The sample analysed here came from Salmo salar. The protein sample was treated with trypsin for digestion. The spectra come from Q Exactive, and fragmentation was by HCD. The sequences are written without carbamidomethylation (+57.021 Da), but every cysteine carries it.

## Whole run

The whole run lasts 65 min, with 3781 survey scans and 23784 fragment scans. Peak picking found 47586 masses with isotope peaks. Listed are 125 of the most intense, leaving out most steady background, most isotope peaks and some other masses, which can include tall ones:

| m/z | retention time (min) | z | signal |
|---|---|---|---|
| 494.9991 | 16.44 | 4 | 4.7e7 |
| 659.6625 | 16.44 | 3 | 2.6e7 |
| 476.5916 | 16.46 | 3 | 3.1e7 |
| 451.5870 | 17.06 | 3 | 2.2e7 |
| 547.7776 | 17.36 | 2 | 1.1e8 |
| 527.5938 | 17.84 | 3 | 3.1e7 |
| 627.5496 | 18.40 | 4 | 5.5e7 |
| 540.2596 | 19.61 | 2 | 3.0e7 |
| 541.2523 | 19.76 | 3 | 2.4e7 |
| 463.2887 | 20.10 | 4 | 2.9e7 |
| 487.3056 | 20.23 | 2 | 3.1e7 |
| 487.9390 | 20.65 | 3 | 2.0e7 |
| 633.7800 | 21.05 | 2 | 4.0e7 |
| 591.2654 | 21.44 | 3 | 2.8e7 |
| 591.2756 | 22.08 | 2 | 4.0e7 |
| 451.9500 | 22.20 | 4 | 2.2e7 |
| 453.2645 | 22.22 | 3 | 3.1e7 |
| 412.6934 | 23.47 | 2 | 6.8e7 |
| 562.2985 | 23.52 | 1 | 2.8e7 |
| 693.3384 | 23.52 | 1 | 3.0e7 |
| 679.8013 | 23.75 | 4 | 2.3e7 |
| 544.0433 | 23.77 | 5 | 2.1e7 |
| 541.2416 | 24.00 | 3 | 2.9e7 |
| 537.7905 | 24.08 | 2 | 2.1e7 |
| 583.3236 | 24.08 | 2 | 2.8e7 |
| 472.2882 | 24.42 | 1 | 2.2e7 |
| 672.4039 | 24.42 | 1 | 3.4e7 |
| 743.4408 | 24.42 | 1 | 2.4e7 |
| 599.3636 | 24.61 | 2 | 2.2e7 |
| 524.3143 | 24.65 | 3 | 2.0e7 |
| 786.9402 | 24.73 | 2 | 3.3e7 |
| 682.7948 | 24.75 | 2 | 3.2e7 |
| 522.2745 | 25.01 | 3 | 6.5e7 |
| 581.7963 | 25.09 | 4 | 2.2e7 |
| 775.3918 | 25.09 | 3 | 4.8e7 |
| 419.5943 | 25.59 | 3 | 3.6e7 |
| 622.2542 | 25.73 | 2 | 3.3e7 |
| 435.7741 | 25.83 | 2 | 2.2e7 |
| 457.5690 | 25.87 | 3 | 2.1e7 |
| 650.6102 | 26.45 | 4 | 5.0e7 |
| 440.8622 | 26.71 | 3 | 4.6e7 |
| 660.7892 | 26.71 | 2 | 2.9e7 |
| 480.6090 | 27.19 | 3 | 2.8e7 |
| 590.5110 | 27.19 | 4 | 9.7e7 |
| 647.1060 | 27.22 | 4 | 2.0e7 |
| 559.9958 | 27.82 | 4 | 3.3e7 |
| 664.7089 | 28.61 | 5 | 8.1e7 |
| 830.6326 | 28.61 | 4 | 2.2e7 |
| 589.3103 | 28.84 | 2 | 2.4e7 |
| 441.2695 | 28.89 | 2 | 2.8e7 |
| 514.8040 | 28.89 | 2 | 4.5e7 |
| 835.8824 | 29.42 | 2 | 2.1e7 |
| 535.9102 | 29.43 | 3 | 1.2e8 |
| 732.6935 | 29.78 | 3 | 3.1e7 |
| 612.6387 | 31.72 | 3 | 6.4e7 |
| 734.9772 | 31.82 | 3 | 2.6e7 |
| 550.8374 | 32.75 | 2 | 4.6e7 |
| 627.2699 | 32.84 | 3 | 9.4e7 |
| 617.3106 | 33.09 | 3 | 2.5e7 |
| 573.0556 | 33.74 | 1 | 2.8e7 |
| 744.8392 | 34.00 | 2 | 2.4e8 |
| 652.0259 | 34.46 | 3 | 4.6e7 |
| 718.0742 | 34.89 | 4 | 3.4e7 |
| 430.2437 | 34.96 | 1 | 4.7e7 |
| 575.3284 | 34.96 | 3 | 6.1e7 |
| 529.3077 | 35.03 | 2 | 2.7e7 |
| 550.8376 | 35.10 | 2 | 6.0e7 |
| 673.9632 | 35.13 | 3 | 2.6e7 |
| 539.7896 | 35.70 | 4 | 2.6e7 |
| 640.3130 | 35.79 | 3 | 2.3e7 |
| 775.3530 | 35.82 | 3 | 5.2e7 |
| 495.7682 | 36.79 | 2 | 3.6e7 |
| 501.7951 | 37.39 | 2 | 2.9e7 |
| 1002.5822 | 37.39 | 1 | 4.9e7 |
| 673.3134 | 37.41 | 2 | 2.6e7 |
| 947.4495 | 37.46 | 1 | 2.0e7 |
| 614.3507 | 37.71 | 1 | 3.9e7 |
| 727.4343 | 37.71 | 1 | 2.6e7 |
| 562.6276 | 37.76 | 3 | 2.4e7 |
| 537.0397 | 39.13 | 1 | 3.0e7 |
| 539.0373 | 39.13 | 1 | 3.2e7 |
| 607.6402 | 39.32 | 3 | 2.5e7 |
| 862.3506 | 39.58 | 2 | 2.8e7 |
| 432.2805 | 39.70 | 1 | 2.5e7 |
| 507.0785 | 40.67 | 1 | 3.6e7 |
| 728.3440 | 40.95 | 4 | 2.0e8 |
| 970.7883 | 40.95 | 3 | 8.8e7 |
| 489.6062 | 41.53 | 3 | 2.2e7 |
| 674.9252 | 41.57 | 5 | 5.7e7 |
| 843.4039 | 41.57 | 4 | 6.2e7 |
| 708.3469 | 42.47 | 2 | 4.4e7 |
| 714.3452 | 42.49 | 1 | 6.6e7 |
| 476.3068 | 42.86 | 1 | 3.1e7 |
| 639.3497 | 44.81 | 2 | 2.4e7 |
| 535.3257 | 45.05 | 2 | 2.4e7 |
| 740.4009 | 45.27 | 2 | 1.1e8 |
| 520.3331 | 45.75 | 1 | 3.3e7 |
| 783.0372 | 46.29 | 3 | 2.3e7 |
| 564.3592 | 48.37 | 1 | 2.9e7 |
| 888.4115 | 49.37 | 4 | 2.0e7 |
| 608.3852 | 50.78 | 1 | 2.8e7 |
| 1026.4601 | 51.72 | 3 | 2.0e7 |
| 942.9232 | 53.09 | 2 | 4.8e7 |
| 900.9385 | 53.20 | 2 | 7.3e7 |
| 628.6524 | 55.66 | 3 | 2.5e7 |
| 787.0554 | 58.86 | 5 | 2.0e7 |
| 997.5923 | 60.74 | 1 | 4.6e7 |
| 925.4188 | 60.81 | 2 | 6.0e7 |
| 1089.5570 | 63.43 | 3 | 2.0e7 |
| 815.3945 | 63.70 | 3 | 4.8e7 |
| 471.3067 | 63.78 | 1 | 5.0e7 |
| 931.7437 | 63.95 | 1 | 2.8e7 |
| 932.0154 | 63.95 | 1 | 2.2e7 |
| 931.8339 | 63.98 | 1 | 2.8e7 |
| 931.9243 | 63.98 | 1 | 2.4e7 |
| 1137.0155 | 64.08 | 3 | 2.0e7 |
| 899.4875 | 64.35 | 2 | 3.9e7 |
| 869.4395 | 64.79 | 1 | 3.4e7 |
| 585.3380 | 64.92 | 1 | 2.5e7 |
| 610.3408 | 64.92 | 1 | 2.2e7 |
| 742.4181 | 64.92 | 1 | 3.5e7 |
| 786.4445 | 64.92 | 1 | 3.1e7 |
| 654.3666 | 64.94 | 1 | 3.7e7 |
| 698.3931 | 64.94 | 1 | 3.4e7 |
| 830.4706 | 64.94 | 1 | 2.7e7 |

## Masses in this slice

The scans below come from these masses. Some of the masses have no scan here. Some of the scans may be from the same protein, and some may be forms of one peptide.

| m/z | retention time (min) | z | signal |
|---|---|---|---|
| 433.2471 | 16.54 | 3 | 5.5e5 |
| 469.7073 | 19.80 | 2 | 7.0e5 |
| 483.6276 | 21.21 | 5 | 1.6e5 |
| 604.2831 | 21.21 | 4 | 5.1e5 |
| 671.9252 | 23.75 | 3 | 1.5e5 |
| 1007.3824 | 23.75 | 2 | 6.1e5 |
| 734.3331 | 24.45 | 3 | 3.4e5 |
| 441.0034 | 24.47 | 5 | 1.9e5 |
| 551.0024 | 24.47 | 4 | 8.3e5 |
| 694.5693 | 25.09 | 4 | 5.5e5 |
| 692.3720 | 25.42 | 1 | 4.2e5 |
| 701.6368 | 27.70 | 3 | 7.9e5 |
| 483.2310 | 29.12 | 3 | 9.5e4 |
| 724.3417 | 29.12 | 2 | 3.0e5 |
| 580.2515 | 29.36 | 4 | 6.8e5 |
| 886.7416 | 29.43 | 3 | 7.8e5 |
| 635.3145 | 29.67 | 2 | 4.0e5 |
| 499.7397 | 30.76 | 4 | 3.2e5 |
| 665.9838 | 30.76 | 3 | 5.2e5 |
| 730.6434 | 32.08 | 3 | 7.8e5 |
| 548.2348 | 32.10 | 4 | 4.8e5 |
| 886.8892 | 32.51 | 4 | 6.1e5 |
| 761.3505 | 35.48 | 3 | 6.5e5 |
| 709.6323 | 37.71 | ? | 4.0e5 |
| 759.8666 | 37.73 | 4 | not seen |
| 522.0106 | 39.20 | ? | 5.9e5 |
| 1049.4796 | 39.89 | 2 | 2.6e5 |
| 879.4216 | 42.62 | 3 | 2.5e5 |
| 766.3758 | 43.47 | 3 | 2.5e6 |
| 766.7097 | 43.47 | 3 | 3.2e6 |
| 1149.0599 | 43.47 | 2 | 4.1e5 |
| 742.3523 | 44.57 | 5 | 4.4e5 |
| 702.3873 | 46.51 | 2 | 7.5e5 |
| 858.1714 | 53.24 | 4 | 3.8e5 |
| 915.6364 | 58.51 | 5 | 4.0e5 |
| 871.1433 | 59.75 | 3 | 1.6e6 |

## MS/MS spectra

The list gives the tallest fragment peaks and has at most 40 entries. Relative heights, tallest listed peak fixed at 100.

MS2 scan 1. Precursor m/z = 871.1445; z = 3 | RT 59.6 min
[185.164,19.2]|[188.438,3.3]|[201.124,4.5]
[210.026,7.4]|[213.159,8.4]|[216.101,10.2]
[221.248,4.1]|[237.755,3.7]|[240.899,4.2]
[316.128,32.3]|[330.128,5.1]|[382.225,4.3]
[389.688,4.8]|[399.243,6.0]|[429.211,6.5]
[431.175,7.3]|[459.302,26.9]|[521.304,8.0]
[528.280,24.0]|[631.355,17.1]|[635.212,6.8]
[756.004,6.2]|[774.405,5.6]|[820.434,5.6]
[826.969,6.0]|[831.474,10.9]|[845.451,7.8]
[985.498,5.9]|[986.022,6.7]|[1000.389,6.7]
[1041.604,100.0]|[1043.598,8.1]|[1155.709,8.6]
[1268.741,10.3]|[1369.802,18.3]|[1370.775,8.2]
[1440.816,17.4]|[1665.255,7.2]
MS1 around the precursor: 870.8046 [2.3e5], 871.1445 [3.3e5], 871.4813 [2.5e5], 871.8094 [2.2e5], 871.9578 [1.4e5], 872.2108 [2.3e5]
Annotated peaks: 1041.604 [y10] | 316.128 [internal WE] | 459.302 [y4] | 528.280 [b4] | 185.164 [a2] | 1369.802 [y13] | 1440.816 [y14] | 631.355 [y6] | 831.474 [y8] | 1268.741 [y12] | 213.159 [b2] | 521.304 [y10(2+)] | 431.175 [internal TVDD] | 429.211 [internal IWE] | 399.243 [b3] | 330.128 [internal VDD] | 201.124 [internal TV]
Match: VIWEITVDDVATNLPLSLGDGKVR via the M+1 peak
P(correct): 90%
From: LOW QUALITY PROTEIN: IgGFc-binding protein (LOC106595311, A0ABM3ECM6)

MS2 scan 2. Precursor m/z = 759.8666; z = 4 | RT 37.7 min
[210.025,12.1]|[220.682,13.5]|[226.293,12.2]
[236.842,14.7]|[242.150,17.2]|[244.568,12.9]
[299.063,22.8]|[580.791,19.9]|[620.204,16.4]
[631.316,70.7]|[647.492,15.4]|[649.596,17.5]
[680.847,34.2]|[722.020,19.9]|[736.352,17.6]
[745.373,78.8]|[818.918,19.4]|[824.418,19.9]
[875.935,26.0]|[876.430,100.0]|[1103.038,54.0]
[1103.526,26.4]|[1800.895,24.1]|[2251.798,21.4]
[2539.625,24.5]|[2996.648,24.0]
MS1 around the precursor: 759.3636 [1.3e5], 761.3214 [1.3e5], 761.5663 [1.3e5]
Annotated peaks: 876.430 [y15(2+) M+1] | 745.373 [y13(2+)] | 631.316 [y11(2+)] | 1103.038 [y19(2+)] | 680.847 [y12(2+)] | 875.935 [y15(2+)] | 580.791 [y10(2+)] | 818.918 [y14(2+)] | 736.352 [y13-18(2+)] | 242.150 [b3]
Match: LAGVCSKDPDLENFEVTLENNNRGSTR via the M+1 peak
P(correct): 85%
Not ruled out: something unlisted, probability 15%
From: LOW QUALITY PROTEIN: IgGFc-binding protein (LOC106595311, A0ABM3ECM6)

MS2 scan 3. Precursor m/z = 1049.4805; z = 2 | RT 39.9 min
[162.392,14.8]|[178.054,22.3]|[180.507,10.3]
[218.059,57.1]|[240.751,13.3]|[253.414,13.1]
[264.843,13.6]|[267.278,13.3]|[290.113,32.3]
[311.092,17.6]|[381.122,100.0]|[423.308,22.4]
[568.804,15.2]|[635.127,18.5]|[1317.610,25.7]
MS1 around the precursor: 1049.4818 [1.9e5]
Annotated peaks: 381.122 [b3] | 218.059 [b2] | 1317.610 [y11]
Match: GCYIISSPDSNNQSWIEK
P(correct): 60%
Not ruled out: something unlisted, probability 40%
From: LOW QUALITY PROTEIN: IgGFc-binding protein (LOC106595311, A0ABM3ECM6), if the peptide is right

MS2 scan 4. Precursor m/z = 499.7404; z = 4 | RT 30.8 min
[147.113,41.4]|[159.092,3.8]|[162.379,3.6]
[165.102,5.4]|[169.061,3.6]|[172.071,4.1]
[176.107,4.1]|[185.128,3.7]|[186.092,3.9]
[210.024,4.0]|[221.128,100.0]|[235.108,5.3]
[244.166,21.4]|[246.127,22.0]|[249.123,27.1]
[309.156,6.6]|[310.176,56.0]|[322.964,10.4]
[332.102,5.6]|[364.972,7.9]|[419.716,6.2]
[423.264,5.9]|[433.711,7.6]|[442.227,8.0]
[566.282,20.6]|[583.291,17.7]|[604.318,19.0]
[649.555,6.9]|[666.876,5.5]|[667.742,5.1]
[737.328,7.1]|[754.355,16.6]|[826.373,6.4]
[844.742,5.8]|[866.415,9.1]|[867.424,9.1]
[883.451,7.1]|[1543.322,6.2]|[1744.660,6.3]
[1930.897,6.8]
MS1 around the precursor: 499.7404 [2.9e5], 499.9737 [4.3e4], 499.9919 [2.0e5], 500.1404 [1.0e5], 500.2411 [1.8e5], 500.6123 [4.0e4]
Annotated peaks: 221.128 [a2] | 310.176 [y2] | 147.113 [y1] | 249.123 [b2] | 583.291 [y4] | 754.355 [y6] | 737.328 [y6-17] | 423.264 [y3] | 332.102 [internal GNC] | 172.071 [internal GN]
Match: TFDGKRFDFQGNCIYK
P(correct): 90%
From: LOW QUALITY PROTEIN: IgGFc-binding protein (LOC106595311, A0ABM3ECM6)

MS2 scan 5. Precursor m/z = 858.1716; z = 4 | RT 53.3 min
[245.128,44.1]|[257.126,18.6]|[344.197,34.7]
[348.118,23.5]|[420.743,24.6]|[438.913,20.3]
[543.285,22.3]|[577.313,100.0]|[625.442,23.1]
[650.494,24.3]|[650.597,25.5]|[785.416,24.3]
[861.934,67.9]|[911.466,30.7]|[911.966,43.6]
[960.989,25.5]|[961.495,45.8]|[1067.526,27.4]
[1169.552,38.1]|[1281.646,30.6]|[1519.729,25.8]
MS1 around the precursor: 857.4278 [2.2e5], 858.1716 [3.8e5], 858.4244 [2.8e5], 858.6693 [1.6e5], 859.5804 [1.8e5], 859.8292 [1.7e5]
Annotated peaks: 577.313 [y5] | 861.934 [y15(2+)] | 961.495 [y17(2+) M+1] | 245.128 [y4-17(2+)] | 911.966 [y16(2+) M+1] | 344.197 [internal PFV] | 911.466 [y16(2+)] | 1519.729 [y13-17] | 960.989 [y17(2+)] | 348.118 [b3] | 257.126 [internal QQ]
Match: MSEVVEKDGSMAPFVVSVQQLTKMDDAMVTR via the M+1 peak
P(correct): 60%
Not ruled out: something unlisted, probability 40%
From: LOW QUALITY PROTEIN: IgGFc-binding protein (LOC106595311, A0ABM3ECM6), if the peptide is right

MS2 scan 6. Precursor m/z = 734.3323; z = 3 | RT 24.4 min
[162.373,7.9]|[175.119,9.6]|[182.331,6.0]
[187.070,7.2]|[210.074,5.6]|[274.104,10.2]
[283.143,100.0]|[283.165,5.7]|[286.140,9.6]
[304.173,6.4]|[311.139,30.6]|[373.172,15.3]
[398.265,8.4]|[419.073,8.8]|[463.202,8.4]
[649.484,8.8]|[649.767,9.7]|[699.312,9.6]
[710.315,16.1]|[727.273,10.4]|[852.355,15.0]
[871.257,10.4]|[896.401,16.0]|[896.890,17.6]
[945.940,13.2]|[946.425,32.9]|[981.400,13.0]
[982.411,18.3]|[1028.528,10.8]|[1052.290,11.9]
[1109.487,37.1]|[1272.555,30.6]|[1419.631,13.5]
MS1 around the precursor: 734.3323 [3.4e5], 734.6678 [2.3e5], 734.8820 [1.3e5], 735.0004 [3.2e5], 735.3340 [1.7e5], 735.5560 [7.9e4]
Annotated peaks: 283.143 [a2] | 1109.487 [y8] | 311.139 [b2] | 1272.555 [y9] | 710.315 [y10(2+)] | 896.401 [y14(2+)] | 373.172 [internal VSGE] | 852.355 [y6] | 1419.631 [y10] | 945.940 [y15(2+)] | 981.400 [y7] | 274.104 [internal SGE] | 175.119 [y1] | 286.140 [internal GEV] | 187.070 [internal GE]
Match: YFVSGEVFYKEENCHHR
P(correct): 99%
From: LOW QUALITY PROTEIN: IgGFc-binding protein (LOC106595311, A0ABM3ECM6)

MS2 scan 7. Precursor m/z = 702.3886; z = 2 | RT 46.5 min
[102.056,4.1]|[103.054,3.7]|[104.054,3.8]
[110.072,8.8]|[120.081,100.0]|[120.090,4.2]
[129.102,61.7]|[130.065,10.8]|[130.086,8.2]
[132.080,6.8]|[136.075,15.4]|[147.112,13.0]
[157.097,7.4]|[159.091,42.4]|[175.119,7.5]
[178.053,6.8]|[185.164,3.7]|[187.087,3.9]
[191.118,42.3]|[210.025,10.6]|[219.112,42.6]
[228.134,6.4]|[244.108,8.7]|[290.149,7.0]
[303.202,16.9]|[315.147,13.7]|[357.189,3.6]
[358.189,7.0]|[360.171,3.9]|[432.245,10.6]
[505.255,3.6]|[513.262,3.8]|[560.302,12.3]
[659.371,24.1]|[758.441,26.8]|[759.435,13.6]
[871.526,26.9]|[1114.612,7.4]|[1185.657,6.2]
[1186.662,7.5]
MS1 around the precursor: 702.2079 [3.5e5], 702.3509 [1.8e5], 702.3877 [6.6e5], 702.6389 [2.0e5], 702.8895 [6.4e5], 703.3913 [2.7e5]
Annotated peaks: 120.081 [imm. F] | 129.102 [y1-18] | 219.112 [b2] | 159.091 [imm. W] | 191.118 [a2] | 871.526 [y8] | 758.441 [y7] | 659.371 [y6] | 303.202 [y3] | 147.112 [y1] | 560.302 [y5] | 432.245 [y4] | 244.108 [internal GW] | 130.086 [y1-17] | 1186.662 [y11 M+1] | 157.097 [internal GV] | 290.149 [b3] | 228.134 [internal VQ] | 1185.657 [y11] | 102.056 [imm. E] | 357.189 [internal GWL]
Match: FAAGWLVVQEGVK
P(correct): 99%
From: LOW QUALITY PROTEIN: IgGFc-binding protein (LOC106595311, A0ABM3ECM6)

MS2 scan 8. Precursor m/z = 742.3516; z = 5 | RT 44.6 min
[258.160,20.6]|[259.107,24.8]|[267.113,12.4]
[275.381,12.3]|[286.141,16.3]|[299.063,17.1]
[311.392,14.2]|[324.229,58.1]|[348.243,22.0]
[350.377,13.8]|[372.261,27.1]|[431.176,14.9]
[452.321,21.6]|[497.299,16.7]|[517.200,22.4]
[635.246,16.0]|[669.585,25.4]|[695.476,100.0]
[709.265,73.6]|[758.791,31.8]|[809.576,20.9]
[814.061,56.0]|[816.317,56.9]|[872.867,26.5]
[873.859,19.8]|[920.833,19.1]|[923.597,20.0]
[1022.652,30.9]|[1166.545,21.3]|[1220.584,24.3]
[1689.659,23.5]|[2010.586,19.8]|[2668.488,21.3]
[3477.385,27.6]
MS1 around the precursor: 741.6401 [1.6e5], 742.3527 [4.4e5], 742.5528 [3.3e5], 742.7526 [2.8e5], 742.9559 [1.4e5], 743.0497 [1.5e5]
Annotated peaks: 695.476 [y6] | 324.229 [internal IPL] | 1022.652 [y9] | 372.261 [y3] | 259.107 [b2-18] | 517.200 [b5-18] | 348.243 [y6(2+)] | 452.321 [internal PLIK] | 923.597 [y8] | 286.141 [internal VAD]
Match: EFGNSYWVADVPGCSHECKDCSVVDIPLIKPK via the M+1 peak
P(correct): 60%
Not ruled out: something unlisted, probability 40%
From: LOW QUALITY PROTEIN: IgGFc-binding protein (LOC106595311, A0ABM3ECM6), if the peptide is right

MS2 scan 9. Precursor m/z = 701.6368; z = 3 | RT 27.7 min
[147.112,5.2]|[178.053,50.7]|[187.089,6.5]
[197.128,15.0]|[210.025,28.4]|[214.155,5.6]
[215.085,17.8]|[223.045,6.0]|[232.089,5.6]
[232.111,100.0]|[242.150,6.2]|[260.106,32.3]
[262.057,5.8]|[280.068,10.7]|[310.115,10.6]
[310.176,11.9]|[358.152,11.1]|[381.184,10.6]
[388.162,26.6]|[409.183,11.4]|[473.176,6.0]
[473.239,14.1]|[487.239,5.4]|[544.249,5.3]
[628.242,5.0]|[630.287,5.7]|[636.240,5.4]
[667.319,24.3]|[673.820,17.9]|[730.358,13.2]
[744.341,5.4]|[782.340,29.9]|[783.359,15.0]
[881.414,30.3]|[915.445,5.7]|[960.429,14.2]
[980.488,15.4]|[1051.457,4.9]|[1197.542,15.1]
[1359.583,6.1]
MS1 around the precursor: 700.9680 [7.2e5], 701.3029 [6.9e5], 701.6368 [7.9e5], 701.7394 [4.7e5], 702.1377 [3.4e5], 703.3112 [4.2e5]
Annotated peaks: 232.111 [a2] | 260.106 [b2] | 881.414 [y7] | 782.340 [y6] | 388.162 [b3] | 667.319 [y5] | 980.488 [y8] | 1197.542 [y10] | 473.239 [y3] | 310.176 [y2] | 409.183 [internal VDGH] | 358.152 [internal GHY] | 310.115 [internal DGH] | 242.150 [internal QL] | 473.176 [internal DGHY] | 630.287 [b5] | 214.155 [internal QL-28] | 744.341 [b6] | 147.112 [y1]
Match: CVQLENCGCVVDGHYYK via the M+2 peak
P(correct): 99%
From: LOW QUALITY PROTEIN: IgGFc-binding protein (LOC106595311, A0ABM3ECM6)

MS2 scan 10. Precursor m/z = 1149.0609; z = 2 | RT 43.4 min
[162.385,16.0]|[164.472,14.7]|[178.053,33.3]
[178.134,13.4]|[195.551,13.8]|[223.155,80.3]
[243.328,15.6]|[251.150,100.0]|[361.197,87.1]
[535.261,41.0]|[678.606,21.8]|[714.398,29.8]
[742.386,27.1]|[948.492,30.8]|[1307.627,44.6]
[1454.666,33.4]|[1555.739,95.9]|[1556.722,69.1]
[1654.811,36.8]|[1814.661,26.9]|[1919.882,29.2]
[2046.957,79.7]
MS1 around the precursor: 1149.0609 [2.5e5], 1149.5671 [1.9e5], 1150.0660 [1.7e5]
Annotated peaks: 251.150 [b2] | 1555.739 [y14] | 361.197 [y2] | 223.155 [a2] | 2046.957 [y18] | 1307.627 [y12] | 535.261 [y4] | 1654.811 [y15] | 1454.666 [y13] | 948.492 [y9] | 1919.882 [b18-17] | 742.386 [b6]
Match: HLQTYVTFCQASGGLVSSWR
P(correct): 90%
From: LOW QUALITY PROTEIN: IgGFc-binding protein (LOC106595311, A0ABM3ECM6)

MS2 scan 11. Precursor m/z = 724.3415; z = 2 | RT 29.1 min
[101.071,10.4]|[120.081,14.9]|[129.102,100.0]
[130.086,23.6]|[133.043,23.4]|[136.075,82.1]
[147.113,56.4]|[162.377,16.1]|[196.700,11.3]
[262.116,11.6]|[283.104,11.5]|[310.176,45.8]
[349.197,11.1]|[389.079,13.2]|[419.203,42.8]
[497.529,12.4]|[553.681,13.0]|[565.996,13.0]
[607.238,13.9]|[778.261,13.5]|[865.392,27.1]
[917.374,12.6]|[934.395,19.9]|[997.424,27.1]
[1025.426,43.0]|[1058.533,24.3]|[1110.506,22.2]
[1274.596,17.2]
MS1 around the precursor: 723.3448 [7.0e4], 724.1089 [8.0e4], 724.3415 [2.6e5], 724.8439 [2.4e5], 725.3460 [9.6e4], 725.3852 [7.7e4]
Annotated peaks: 129.102 [y1-18] | 136.075 [imm. Y] | 147.113 [y1] | 310.176 [y2] | 1025.426 [b8] | 419.203 [b3] | 865.392 [b7] | 997.424 [a8] | 130.086 [y1-17] | 133.043 [imm. C(cam)] | 120.081 [imm. F] | 101.071 [imm. Q]
Match: RFDFQGNCIYK
P(correct): 99%
From: LOW QUALITY PROTEIN: IgGFc-binding protein (LOC106595311, A0ABM3ECM6)

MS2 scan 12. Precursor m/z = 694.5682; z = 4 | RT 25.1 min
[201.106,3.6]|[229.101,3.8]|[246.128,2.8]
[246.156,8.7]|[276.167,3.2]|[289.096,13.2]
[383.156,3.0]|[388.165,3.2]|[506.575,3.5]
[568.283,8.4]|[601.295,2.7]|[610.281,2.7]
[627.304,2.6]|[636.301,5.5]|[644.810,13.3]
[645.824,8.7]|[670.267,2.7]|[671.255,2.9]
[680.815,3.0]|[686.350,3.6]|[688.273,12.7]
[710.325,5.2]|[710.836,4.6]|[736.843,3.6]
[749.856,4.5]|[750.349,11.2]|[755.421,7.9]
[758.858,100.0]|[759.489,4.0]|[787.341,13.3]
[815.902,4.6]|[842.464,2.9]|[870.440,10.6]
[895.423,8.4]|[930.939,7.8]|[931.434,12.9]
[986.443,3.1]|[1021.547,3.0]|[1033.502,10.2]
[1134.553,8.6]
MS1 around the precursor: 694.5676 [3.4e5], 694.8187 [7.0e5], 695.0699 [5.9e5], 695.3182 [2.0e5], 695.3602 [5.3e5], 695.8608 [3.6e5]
Annotated peaks: 758.858 [y14(2+)] | 644.810 [y12(2+)] | 787.341 [b7] | 289.096 [b2] | 931.434 [y17(2+) M+1] | 688.273 [b6] | 750.349 [y14-17(2+)] | 895.423 [y16(2+)] | 930.939 [y17(2+)] | 636.301 [y12-17(2+)] | 710.325 [y13(2+)] | 749.856 [y14-18(2+)] | 229.101 [internal PM] | 201.106 [internal PM-28] | 388.165 [b3] | 986.443 [b9] | 671.255 [b6-17] | 670.267 [b6-18] | 601.295 [y11(2+)]
Match: CQVQDGVQACIPMSTGTCHVSGARR
P(correct): 90%
From: LOW QUALITY PROTEIN: IgGFc-binding protein (LOC106595311, A0ABM3ECM6)

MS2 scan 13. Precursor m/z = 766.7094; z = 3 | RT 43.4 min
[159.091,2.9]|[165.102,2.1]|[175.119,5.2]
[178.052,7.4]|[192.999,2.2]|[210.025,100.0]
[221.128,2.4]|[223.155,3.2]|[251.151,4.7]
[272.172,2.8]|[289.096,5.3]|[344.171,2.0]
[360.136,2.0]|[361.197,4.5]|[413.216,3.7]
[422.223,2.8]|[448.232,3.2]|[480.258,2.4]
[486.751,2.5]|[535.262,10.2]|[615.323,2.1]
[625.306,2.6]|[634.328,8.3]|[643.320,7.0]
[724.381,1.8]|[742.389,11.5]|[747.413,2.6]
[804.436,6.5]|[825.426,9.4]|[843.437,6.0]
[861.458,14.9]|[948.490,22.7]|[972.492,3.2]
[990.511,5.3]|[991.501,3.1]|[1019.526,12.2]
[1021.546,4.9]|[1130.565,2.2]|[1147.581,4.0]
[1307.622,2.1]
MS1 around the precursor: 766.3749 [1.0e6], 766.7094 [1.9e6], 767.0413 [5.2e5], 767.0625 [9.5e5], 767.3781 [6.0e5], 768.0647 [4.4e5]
Annotated peaks: 948.490 [y9] | 861.458 [y8] | 1019.526 [y10] | 742.389 [b6] | 535.262 [y4] | 825.426 [b7-18] | 634.328 [y5] | 643.320 [b5] | 804.436 [y7] | 843.437 [b7] | 289.096 [internal CQ] | 990.511 [b8] | 175.119 [y1] | 251.151 [b2] | 361.197 [y2] | 1147.581 [y11] | 413.216 [b7-18(2+)] | 223.155 [a2] | 972.492 [b8-18] | 448.232 [y3] | 159.091 [imm. W] | 422.223 [b7(2+)] | 625.306 [b5-18] | 747.413 [y6] | 486.751 [b8-18(2+)] | 480.258 [b4] | 1130.565 [y11-17] | 1307.622 [y12] | 615.323 [a5] | 344.171 [y2-17] | 360.136 [internal CQA] | 724.381 [b6-18]
Match: HLQTYVTFCQASGGLVSSWR via the M+1 peak
P(correct): 99%
From: LOW QUALITY PROTEIN: IgGFc-binding protein (LOC106595311, A0ABM3ECM6)

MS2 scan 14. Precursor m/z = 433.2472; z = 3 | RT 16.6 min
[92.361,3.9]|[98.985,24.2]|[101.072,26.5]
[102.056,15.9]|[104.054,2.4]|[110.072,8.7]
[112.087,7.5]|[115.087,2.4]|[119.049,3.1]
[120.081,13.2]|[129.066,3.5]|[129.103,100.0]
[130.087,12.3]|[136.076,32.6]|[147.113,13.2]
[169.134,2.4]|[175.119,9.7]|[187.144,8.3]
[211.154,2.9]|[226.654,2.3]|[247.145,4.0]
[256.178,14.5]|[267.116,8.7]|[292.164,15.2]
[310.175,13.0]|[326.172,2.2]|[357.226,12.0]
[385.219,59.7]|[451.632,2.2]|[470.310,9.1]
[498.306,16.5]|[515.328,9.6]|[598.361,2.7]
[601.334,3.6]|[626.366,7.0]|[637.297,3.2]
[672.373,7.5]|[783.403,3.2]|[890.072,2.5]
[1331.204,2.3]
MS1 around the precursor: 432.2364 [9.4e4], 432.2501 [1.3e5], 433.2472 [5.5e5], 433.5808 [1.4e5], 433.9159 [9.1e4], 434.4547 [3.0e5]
Annotated peaks: 129.103 [y1-18] | 385.219 [b3] | 136.076 [imm. Y] | 101.072 [imm. Q] | 498.306 [b4] | 102.056 [imm. E] | 292.164 [y2-18] | 256.178 [b2] | 147.113 [y1] | 310.175 [y2] | 130.087 [y1-17] | 357.226 [a3] | 470.310 [a4] | 112.087 [imm. R-17] | 672.373 [y5] | 626.366 [b5] | 601.334 [y4] | 783.403 [y6-17]
Match: RVEIQAYKYK
P(correct): 99%
From: LOW QUALITY PROTEIN: IgGFc-binding protein (LOC106595311, A0ABM3ECM6)

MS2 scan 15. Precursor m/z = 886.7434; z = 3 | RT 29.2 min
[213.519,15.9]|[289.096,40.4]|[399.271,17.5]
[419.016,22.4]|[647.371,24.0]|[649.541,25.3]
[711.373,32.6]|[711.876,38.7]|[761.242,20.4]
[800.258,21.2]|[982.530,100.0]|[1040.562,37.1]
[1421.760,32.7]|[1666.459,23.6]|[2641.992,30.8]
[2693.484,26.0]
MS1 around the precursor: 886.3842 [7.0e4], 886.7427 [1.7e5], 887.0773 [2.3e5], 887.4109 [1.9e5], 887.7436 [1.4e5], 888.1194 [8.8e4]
Annotated peaks: 982.530 [y9] | 289.096 [b2] | 711.876 [y14(2+) M+1] | 1421.760 [y14] | 711.373 [y14(2+)] | 761.242 [b7-18]
Match: CQTGCDGGLKCPPTSGPPPACSIIK
P(correct): 60%
Not ruled out: something unlisted, probability 40%
From: LOW QUALITY PROTEIN: IgGFc-binding protein (LOC106595311, A0ABM3ECM6), if the peptide is right

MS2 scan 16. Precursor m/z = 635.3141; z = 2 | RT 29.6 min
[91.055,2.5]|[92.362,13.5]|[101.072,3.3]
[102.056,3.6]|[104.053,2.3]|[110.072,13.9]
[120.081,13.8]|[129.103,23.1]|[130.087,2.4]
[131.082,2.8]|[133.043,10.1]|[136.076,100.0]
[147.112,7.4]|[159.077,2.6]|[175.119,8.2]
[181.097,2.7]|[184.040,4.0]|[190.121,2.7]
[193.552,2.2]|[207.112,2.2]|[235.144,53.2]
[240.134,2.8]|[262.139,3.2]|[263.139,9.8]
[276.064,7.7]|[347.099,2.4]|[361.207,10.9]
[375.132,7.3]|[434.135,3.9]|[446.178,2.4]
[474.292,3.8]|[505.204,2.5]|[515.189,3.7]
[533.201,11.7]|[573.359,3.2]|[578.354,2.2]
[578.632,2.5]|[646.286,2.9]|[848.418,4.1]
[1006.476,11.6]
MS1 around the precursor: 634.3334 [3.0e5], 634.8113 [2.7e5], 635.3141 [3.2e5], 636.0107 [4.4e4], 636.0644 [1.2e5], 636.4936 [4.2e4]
Annotated peaks: 136.076 [imm. Y] | 235.144 [a2] | 129.103 [y1-18] | 1006.476 [y9] | 361.207 [y3] | 133.043 [imm. C(cam)] | 263.139 [b2] | 276.064 [internal CD] | 147.112 [y1] | 375.132 [internal CDV] | 848.418 [y7] | 434.135 [internal SACD] | 474.292 [y4] | 573.359 [y5] | 262.139 [y2] | 131.082 [internal SA-28] | 159.077 [internal SA] | 130.087 [y1-17] | 347.099 [internal ACD]
Match: YVSACDVIVDK via the M+1 peak
P(correct): 99%
From: LOW QUALITY PROTEIN: IgGFc-binding protein (LOC106595311, A0ABM3ECM6)

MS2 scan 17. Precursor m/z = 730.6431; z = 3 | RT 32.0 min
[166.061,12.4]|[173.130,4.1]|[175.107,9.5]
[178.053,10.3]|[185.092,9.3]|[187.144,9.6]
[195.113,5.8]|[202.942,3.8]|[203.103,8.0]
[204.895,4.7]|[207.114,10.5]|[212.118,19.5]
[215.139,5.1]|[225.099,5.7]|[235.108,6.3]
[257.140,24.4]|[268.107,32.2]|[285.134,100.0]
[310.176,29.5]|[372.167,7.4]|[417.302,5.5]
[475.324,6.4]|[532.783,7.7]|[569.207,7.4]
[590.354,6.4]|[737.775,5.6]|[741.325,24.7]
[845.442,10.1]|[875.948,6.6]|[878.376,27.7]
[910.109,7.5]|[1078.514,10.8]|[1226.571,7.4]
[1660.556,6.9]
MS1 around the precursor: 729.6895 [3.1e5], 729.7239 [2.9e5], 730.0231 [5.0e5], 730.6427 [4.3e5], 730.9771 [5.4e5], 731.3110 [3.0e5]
Annotated peaks: 285.134 [b2] | 310.176 [y2] | 878.376 [y7] | 741.325 [y6] | 257.140 [a2] | 207.114 [internal SF-28] | 372.167 [b3] | 235.108 [internal SF] | 225.099 [internal HS]
Match: FHSFDGNCFSLHGDCVYK
P(correct): 90%
From: LOW QUALITY PROTEIN: IgGFc-binding protein (LOC106595311, A0ABM3ECM6)

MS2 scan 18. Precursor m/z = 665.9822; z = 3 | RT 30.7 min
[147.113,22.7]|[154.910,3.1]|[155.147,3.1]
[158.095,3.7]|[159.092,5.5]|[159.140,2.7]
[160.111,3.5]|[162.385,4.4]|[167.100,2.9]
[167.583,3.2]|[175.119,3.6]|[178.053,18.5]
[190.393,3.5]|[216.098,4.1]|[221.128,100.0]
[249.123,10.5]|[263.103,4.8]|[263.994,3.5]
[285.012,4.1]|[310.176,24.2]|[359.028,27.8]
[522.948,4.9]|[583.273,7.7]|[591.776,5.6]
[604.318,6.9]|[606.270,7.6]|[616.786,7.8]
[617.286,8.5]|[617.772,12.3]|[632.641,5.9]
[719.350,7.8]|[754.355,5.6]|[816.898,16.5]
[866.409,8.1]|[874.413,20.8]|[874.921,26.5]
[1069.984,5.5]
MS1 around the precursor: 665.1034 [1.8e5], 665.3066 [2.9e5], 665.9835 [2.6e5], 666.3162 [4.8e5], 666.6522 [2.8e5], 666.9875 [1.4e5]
Same neutral mass as scan 4, at another charge and at about the same time. Recurring here: scan 4's b2, y1, y2 and y6.
Annotated peaks: 221.128 [a2] | 874.921 [y14(2+) M+1] | 310.176 [y2] | 147.113 [y1] | 874.413 [y14(2+)] | 816.898 [y13(2+)] | 249.123 [b2] | 754.355 [y6] | 263.103 [internal FD]
Match: TFDGKRFDFQGNCIYK
P(correct): 90%
From: LOW QUALITY PROTEIN: IgGFc-binding protein (LOC106595311, A0ABM3ECM6)

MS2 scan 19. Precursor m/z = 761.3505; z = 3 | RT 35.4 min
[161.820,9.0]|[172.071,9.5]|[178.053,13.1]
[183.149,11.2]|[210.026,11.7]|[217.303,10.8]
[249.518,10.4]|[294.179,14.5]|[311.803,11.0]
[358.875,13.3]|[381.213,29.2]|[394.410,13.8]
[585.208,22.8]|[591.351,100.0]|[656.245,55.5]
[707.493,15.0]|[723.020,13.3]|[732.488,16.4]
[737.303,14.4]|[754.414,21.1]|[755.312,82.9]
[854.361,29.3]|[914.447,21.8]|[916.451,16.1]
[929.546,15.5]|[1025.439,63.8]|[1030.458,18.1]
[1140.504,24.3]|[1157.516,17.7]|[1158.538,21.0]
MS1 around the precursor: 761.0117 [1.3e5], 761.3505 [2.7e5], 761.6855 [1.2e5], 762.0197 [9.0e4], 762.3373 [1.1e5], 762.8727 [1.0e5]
Annotated peaks: 591.351 [y5] | 755.312 [b7] | 1025.439 [b10] | 656.245 [b6] | 381.213 [y3] | 1140.504 [y9-17] | 585.208 [b5] | 914.447 [y7] | 754.414 [y6] | 1157.516 [y9] | 294.179 [y2] | 737.303 [b7-18] | 172.071 [internal NG]
Match: ASEHCAVVNGVQDCYPLSFK via the M+1 peak
P(correct): 98%
From: LOW QUALITY PROTEIN: IgGFc-binding protein (LOC106595311, A0ABM3ECM6)

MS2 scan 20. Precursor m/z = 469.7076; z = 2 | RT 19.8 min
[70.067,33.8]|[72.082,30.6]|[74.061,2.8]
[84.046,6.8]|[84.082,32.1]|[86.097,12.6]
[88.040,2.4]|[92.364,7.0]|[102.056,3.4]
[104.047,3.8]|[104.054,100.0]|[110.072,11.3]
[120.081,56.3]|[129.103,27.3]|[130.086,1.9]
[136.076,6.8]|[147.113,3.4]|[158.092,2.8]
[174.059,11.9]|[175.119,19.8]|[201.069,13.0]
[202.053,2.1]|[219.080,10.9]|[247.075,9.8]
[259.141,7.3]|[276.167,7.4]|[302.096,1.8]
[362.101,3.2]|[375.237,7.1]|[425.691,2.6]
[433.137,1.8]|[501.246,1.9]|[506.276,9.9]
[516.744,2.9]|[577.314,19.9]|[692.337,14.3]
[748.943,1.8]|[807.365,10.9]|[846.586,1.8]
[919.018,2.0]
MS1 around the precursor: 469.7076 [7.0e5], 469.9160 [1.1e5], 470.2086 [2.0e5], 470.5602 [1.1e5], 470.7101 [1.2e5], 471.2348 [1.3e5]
Annotated peaks: 104.054 [imm. M] | 72.082 [imm. V] | 577.314 [y5] | 175.119 [y1] | 692.337 [y6] | 807.365 [y7] | 219.080 [a2] | 506.276 [y4] | 247.075 [b2] | 276.167 [y2] | 259.141 [y2-17] | 375.237 [y3] | 362.101 [b3] | 74.061 [imm. T] | 158.092 [y1-17] | 88.040 [imm. D] | 433.137 [b4] | 302.096 [internal DDA]
Match: MDDAMVTR
P(correct): 99%
From: LOW QUALITY PROTEIN: IgGFc-binding protein (LOC106595311, A0ABM3ECM6)

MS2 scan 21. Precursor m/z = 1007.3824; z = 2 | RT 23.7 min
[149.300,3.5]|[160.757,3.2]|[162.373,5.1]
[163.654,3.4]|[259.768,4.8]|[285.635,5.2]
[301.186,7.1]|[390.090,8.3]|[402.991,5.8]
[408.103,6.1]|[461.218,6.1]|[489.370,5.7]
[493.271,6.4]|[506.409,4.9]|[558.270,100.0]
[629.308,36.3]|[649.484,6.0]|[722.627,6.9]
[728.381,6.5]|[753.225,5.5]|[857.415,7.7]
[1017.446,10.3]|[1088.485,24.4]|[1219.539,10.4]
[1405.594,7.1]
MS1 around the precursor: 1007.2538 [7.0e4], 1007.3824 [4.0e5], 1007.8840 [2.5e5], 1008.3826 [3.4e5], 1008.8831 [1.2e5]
Annotated peaks: 558.270 [y5] | 629.308 [y6] | 1088.485 [y10] | 1219.539 [y11] | 1017.446 [y9] | 390.090 [b3-18] | 857.415 [y8] | 301.186 [y3] | 1405.594 [y13] | 728.381 [y7] | 461.218 [y4] | 408.103 [b3]
Match: CSCNSGEMACEVAPCGPK
P(correct): 99%
From: LOW QUALITY PROTEIN: IgGFc-binding protein (LOC106595311, A0ABM3ECM6)

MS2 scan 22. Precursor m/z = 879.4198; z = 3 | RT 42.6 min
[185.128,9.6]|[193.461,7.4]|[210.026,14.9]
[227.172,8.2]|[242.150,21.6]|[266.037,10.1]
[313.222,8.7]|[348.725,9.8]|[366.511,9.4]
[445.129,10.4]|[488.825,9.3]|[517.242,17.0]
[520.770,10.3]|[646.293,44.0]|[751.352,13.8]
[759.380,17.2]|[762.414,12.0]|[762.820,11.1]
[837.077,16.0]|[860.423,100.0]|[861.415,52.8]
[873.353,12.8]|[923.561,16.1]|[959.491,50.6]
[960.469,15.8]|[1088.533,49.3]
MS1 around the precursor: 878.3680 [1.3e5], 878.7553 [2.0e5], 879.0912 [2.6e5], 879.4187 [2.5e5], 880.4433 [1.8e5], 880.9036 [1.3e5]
Annotated peaks: 860.423 [y7] | 959.491 [y8] | 1088.533 [y9] | 646.293 [y5] | 242.150 [b3] | 759.380 [y6] | 517.242 [y4] | 185.128 [b2]
Match: LAGVCSKDPDLENFEVTLENNNR via the M+2 peak
P(correct): 85%
Not ruled out: something unlisted, probability 15%
From: LOW QUALITY PROTEIN: IgGFc-binding protein (LOC106595311, A0ABM3ECM6)

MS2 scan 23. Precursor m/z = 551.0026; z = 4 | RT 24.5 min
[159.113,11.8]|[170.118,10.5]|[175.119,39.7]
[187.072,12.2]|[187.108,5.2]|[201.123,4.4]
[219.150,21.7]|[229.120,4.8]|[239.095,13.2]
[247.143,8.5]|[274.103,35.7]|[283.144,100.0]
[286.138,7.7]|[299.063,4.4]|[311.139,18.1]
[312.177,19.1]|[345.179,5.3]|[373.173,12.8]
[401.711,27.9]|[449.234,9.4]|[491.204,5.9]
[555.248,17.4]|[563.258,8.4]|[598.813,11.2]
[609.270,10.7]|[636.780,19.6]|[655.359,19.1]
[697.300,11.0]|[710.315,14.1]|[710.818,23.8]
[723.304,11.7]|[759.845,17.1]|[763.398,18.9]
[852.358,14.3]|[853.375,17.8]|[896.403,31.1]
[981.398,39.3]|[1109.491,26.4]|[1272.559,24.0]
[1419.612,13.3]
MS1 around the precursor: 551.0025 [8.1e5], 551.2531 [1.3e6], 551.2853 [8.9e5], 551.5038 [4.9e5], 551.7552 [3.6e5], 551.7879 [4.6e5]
Same neutral mass as scan 6, in a different charge state and at about the same time. The peaks in common include scan 6's y1, y6, y7, y8, y9, y10, y10(2+) and y14(2+).
Annotated peaks: 283.144 [a2] | 175.119 [y1] | 981.398 [y7] | 274.103 [internal SGE] | 896.403 [y14(2+)] | 1109.491 [y8] | 1272.559 [y9] | 710.818 [y10(2+) M+1] | 219.150 [internal FV-28] | 636.780 [y9(2+)] | 312.177 [y2] | 311.139 [b2] | 555.248 [y8(2+)] | 759.845 [y11(2+)] | 852.358 [y6] | 710.315 [y10(2+)] | 1419.612 [y10] | 373.173 [internal VSGE] | 187.072 [internal GE] | 159.113 [internal VS-28] | 723.304 [y5] | 609.270 [y4] | 449.234 [y3] | 247.143 [internal FV] | 286.138 [internal GEV] | 491.204 [y7(2+)] | 187.108 [internal VS] | 229.120 [internal EV] | 201.123 [internal EV-28]
Match: YFVSGEVFYKEENCHHR
P(correct): 99%
From: LOW QUALITY PROTEIN: IgGFc-binding protein (LOC106595311, A0ABM3ECM6)

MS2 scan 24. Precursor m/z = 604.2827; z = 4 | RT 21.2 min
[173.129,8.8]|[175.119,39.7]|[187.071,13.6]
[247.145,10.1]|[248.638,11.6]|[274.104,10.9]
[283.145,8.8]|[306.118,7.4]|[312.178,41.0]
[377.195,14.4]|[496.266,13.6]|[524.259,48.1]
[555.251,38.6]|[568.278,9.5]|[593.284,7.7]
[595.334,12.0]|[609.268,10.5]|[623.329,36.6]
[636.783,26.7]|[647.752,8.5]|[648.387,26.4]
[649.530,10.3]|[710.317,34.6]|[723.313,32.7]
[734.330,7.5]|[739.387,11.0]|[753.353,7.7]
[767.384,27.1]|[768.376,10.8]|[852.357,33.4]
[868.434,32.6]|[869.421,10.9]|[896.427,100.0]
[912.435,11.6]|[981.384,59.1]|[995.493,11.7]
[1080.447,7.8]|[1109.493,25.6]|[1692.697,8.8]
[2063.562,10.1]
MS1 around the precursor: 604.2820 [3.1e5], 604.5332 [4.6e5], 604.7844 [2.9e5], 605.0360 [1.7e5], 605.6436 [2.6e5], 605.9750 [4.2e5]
Relative to scan 23, this peptide measures about 213.12 Da heavier. Recurring here: scan 23's y4, y5, y6, y7, y8, y8(2+), y9(2+) and y10(2+). Shifted by that mass: scan 23's b2 to 524.259 (b4 here).
Annotated peaks: 896.427 [b8] | 981.384 [y7] | 524.259 [b4] | 312.178 [y2] | 175.119 [y1] | 555.251 [y8(2+)] | 623.329 [b5] | 710.317 [y10(2+)] | 852.357 [y6] | 723.313 [y5] | 868.434 [a8] | 767.384 [b7] | 636.783 [y9(2+)] | 1109.493 [y8] | 377.195 [b3] | 187.071 [internal GE] | 496.266 [a4] | 595.334 [a5] | 995.493 [b9] | 739.387 [a7] | 274.104 [internal SGE] | 609.268 [y4] | 247.145 [internal FV] | 568.278 [internal FYKE] | 734.330 [y17(3+)]
Match: GRYFVSGEVFYKEENCHHR
P(correct): 99%
From: LOW QUALITY PROTEIN: IgGFc-binding protein (LOC106595311, A0ABM3ECM6)

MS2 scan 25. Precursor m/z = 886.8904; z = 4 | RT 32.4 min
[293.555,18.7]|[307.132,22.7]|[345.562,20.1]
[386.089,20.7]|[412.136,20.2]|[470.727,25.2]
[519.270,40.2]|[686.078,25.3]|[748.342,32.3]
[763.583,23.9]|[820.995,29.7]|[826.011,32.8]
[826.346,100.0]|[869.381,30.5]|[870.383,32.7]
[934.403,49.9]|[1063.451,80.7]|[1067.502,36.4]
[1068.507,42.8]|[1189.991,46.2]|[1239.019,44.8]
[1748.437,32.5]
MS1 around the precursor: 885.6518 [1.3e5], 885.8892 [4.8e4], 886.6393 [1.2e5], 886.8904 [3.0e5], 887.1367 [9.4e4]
Annotated peaks: 826.346 [y21(3+) M+1] | 1063.451 [y10] | 934.403 [y9] | 1189.991 [y20(2+)] | 1068.507 [b10 M+1] | 519.270 [y4] | 1067.502 [b10] | 826.011 [y21(3+)] | 870.383 [b22(3+)] | 748.342 [y7] | 869.381 [b8]
Match: GPFAQCHAVVPPQEHFEECMKEGEGGDALCR via the M+2 peak
P(correct): 60%
Not ruled out: something unlisted, probability 40%
From: LOW QUALITY PROTEIN: IgGFc-binding protein (LOC106595311, A0ABM3ECM6), if the peptide is right

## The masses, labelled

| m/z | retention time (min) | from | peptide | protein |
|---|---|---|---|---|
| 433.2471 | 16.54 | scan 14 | RVEIQAYKYK | LOW QUALITY PROTEIN: IgGFc-binding protein (A0ABM3ECM6) |
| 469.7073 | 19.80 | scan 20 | MDDAMVTR | LOW QUALITY PROTEIN: IgGFc-binding protein (A0ABM3ECM6) |
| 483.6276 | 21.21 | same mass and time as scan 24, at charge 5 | GRYFVSGEVFYKEENCHHR | LOW QUALITY PROTEIN: IgGFc-binding protein (A0ABM3ECM6) |
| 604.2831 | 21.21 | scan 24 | GRYFVSGEVFYKEENCHHR | LOW QUALITY PROTEIN: IgGFc-binding protein (A0ABM3ECM6) |
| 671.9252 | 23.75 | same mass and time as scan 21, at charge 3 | CSCNSGEMACEVAPCGPK | LOW QUALITY PROTEIN: IgGFc-binding protein (A0ABM3ECM6) |
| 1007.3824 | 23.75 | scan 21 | CSCNSGEMACEVAPCGPK | LOW QUALITY PROTEIN: IgGFc-binding protein (A0ABM3ECM6) |
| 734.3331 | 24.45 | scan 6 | YFVSGEVFYKEENCHHR | LOW QUALITY PROTEIN: IgGFc-binding protein (A0ABM3ECM6) |
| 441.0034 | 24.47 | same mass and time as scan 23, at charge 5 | YFVSGEVFYKEENCHHR | LOW QUALITY PROTEIN: IgGFc-binding protein (A0ABM3ECM6) |
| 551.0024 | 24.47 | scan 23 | YFVSGEVFYKEENCHHR | LOW QUALITY PROTEIN: IgGFc-binding protein (A0ABM3ECM6) |
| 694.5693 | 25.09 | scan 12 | CQVQDGVQACIPMSTGTCHVSGARR | LOW QUALITY PROTEIN: IgGFc-binding protein (A0ABM3ECM6) |
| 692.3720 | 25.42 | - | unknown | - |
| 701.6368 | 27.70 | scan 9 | CVQLENCGCVVDGHYYK via the M+2 peak | LOW QUALITY PROTEIN: IgGFc-binding protein (A0ABM3ECM6) |
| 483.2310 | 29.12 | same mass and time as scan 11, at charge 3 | RFDFQGNCIYK | LOW QUALITY PROTEIN: IgGFc-binding protein (A0ABM3ECM6) |
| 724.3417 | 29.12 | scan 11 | RFDFQGNCIYK | LOW QUALITY PROTEIN: IgGFc-binding protein (A0ABM3ECM6) |
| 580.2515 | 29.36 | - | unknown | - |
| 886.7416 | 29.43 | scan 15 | CQTGCDGGLKCPPTSGPPPACSIIK (uncertain) | LOW QUALITY PROTEIN: IgGFc-binding protein (A0ABM3ECM6), if the peptide is right |
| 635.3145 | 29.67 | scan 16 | YVSACDVIVDK via the M+1 peak | LOW QUALITY PROTEIN: IgGFc-binding protein (A0ABM3ECM6) |
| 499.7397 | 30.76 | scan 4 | TFDGKRFDFQGNCIYK | LOW QUALITY PROTEIN: IgGFc-binding protein (A0ABM3ECM6) |
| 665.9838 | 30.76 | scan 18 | TFDGKRFDFQGNCIYK | LOW QUALITY PROTEIN: IgGFc-binding protein (A0ABM3ECM6) |
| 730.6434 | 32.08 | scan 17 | FHSFDGNCFSLHGDCVYK | LOW QUALITY PROTEIN: IgGFc-binding protein (A0ABM3ECM6) |
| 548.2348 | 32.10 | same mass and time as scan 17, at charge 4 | FHSFDGNCFSLHGDCVYK | LOW QUALITY PROTEIN: IgGFc-binding protein (A0ABM3ECM6) |
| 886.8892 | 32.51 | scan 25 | GPFAQCHAVVPPQEHFEECMKEGEGGDALCR via the M+2 peak (uncertain) | LOW QUALITY PROTEIN: IgGFc-binding protein (A0ABM3ECM6), if the peptide is right |
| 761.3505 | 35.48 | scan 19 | ASEHCAVVNGVQDCYPLSFK via the M+1 peak | LOW QUALITY PROTEIN: IgGFc-binding protein (A0ABM3ECM6) |
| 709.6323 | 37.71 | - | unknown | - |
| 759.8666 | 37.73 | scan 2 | LAGVCSKDPDLENFEVTLENNNRGSTR via the M+1 peak | LOW QUALITY PROTEIN: IgGFc-binding protein (A0ABM3ECM6) |
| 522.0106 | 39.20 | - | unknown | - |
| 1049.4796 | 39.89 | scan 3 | GCYIISSPDSNNQSWIEK (uncertain) | LOW QUALITY PROTEIN: IgGFc-binding protein (A0ABM3ECM6), if the peptide is right |
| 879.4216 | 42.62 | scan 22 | LAGVCSKDPDLENFEVTLENNNR via the M+2 peak | LOW QUALITY PROTEIN: IgGFc-binding protein (A0ABM3ECM6) |
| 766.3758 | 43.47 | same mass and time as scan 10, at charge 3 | HLQTYVTFCQASGGLVSSWR | LOW QUALITY PROTEIN: IgGFc-binding protein (A0ABM3ECM6) |
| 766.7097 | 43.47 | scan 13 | HLQTYVTFCQASGGLVSSWR via the M+1 peak | LOW QUALITY PROTEIN: IgGFc-binding protein (A0ABM3ECM6) |
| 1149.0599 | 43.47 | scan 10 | HLQTYVTFCQASGGLVSSWR | LOW QUALITY PROTEIN: IgGFc-binding protein (A0ABM3ECM6) |
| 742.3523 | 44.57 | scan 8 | EFGNSYWVADVPGCSHECKDCSVVDIPLIKPK via the M+1 peak (uncertain) | LOW QUALITY PROTEIN: IgGFc-binding protein (A0ABM3ECM6), if the peptide is right |
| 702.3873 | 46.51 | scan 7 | FAAGWLVVQEGVK | LOW QUALITY PROTEIN: IgGFc-binding protein (A0ABM3ECM6) |
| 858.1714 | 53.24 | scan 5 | MSEVVEKDGSMAPFVVSVQQLTKMDDAMVTR via the M+1 peak (uncertain) | LOW QUALITY PROTEIN: IgGFc-binding protein (A0ABM3ECM6), if the peptide is right |
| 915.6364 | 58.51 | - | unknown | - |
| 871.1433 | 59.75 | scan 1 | VIWEITVDDVATNLPLSLGDGKVR via the M+1 peak | LOW QUALITY PROTEIN: IgGFc-binding protein (A0ABM3ECM6) |

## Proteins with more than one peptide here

- Scans 1, 2, 4, 6, 7, 9, 10, 11, 12, 13, 14, 16, 17, 18, 19, 20, 21, 22, 23 and 24: 17 peptides of LOW QUALITY PROTEIN: IgGFc-binding protein (LOC106595311, A0ABM3ECM6). These scans cover residues 1148-1190, 1214-1231, 1238-1261, 1328-1340, 1390-1409, 1464-1480, 5483-5502, 5514-5556, 5699-5709 and 5833-5869 of its 5912 residues. Scans 3, 5, 8, 15 and 25 may belong here too.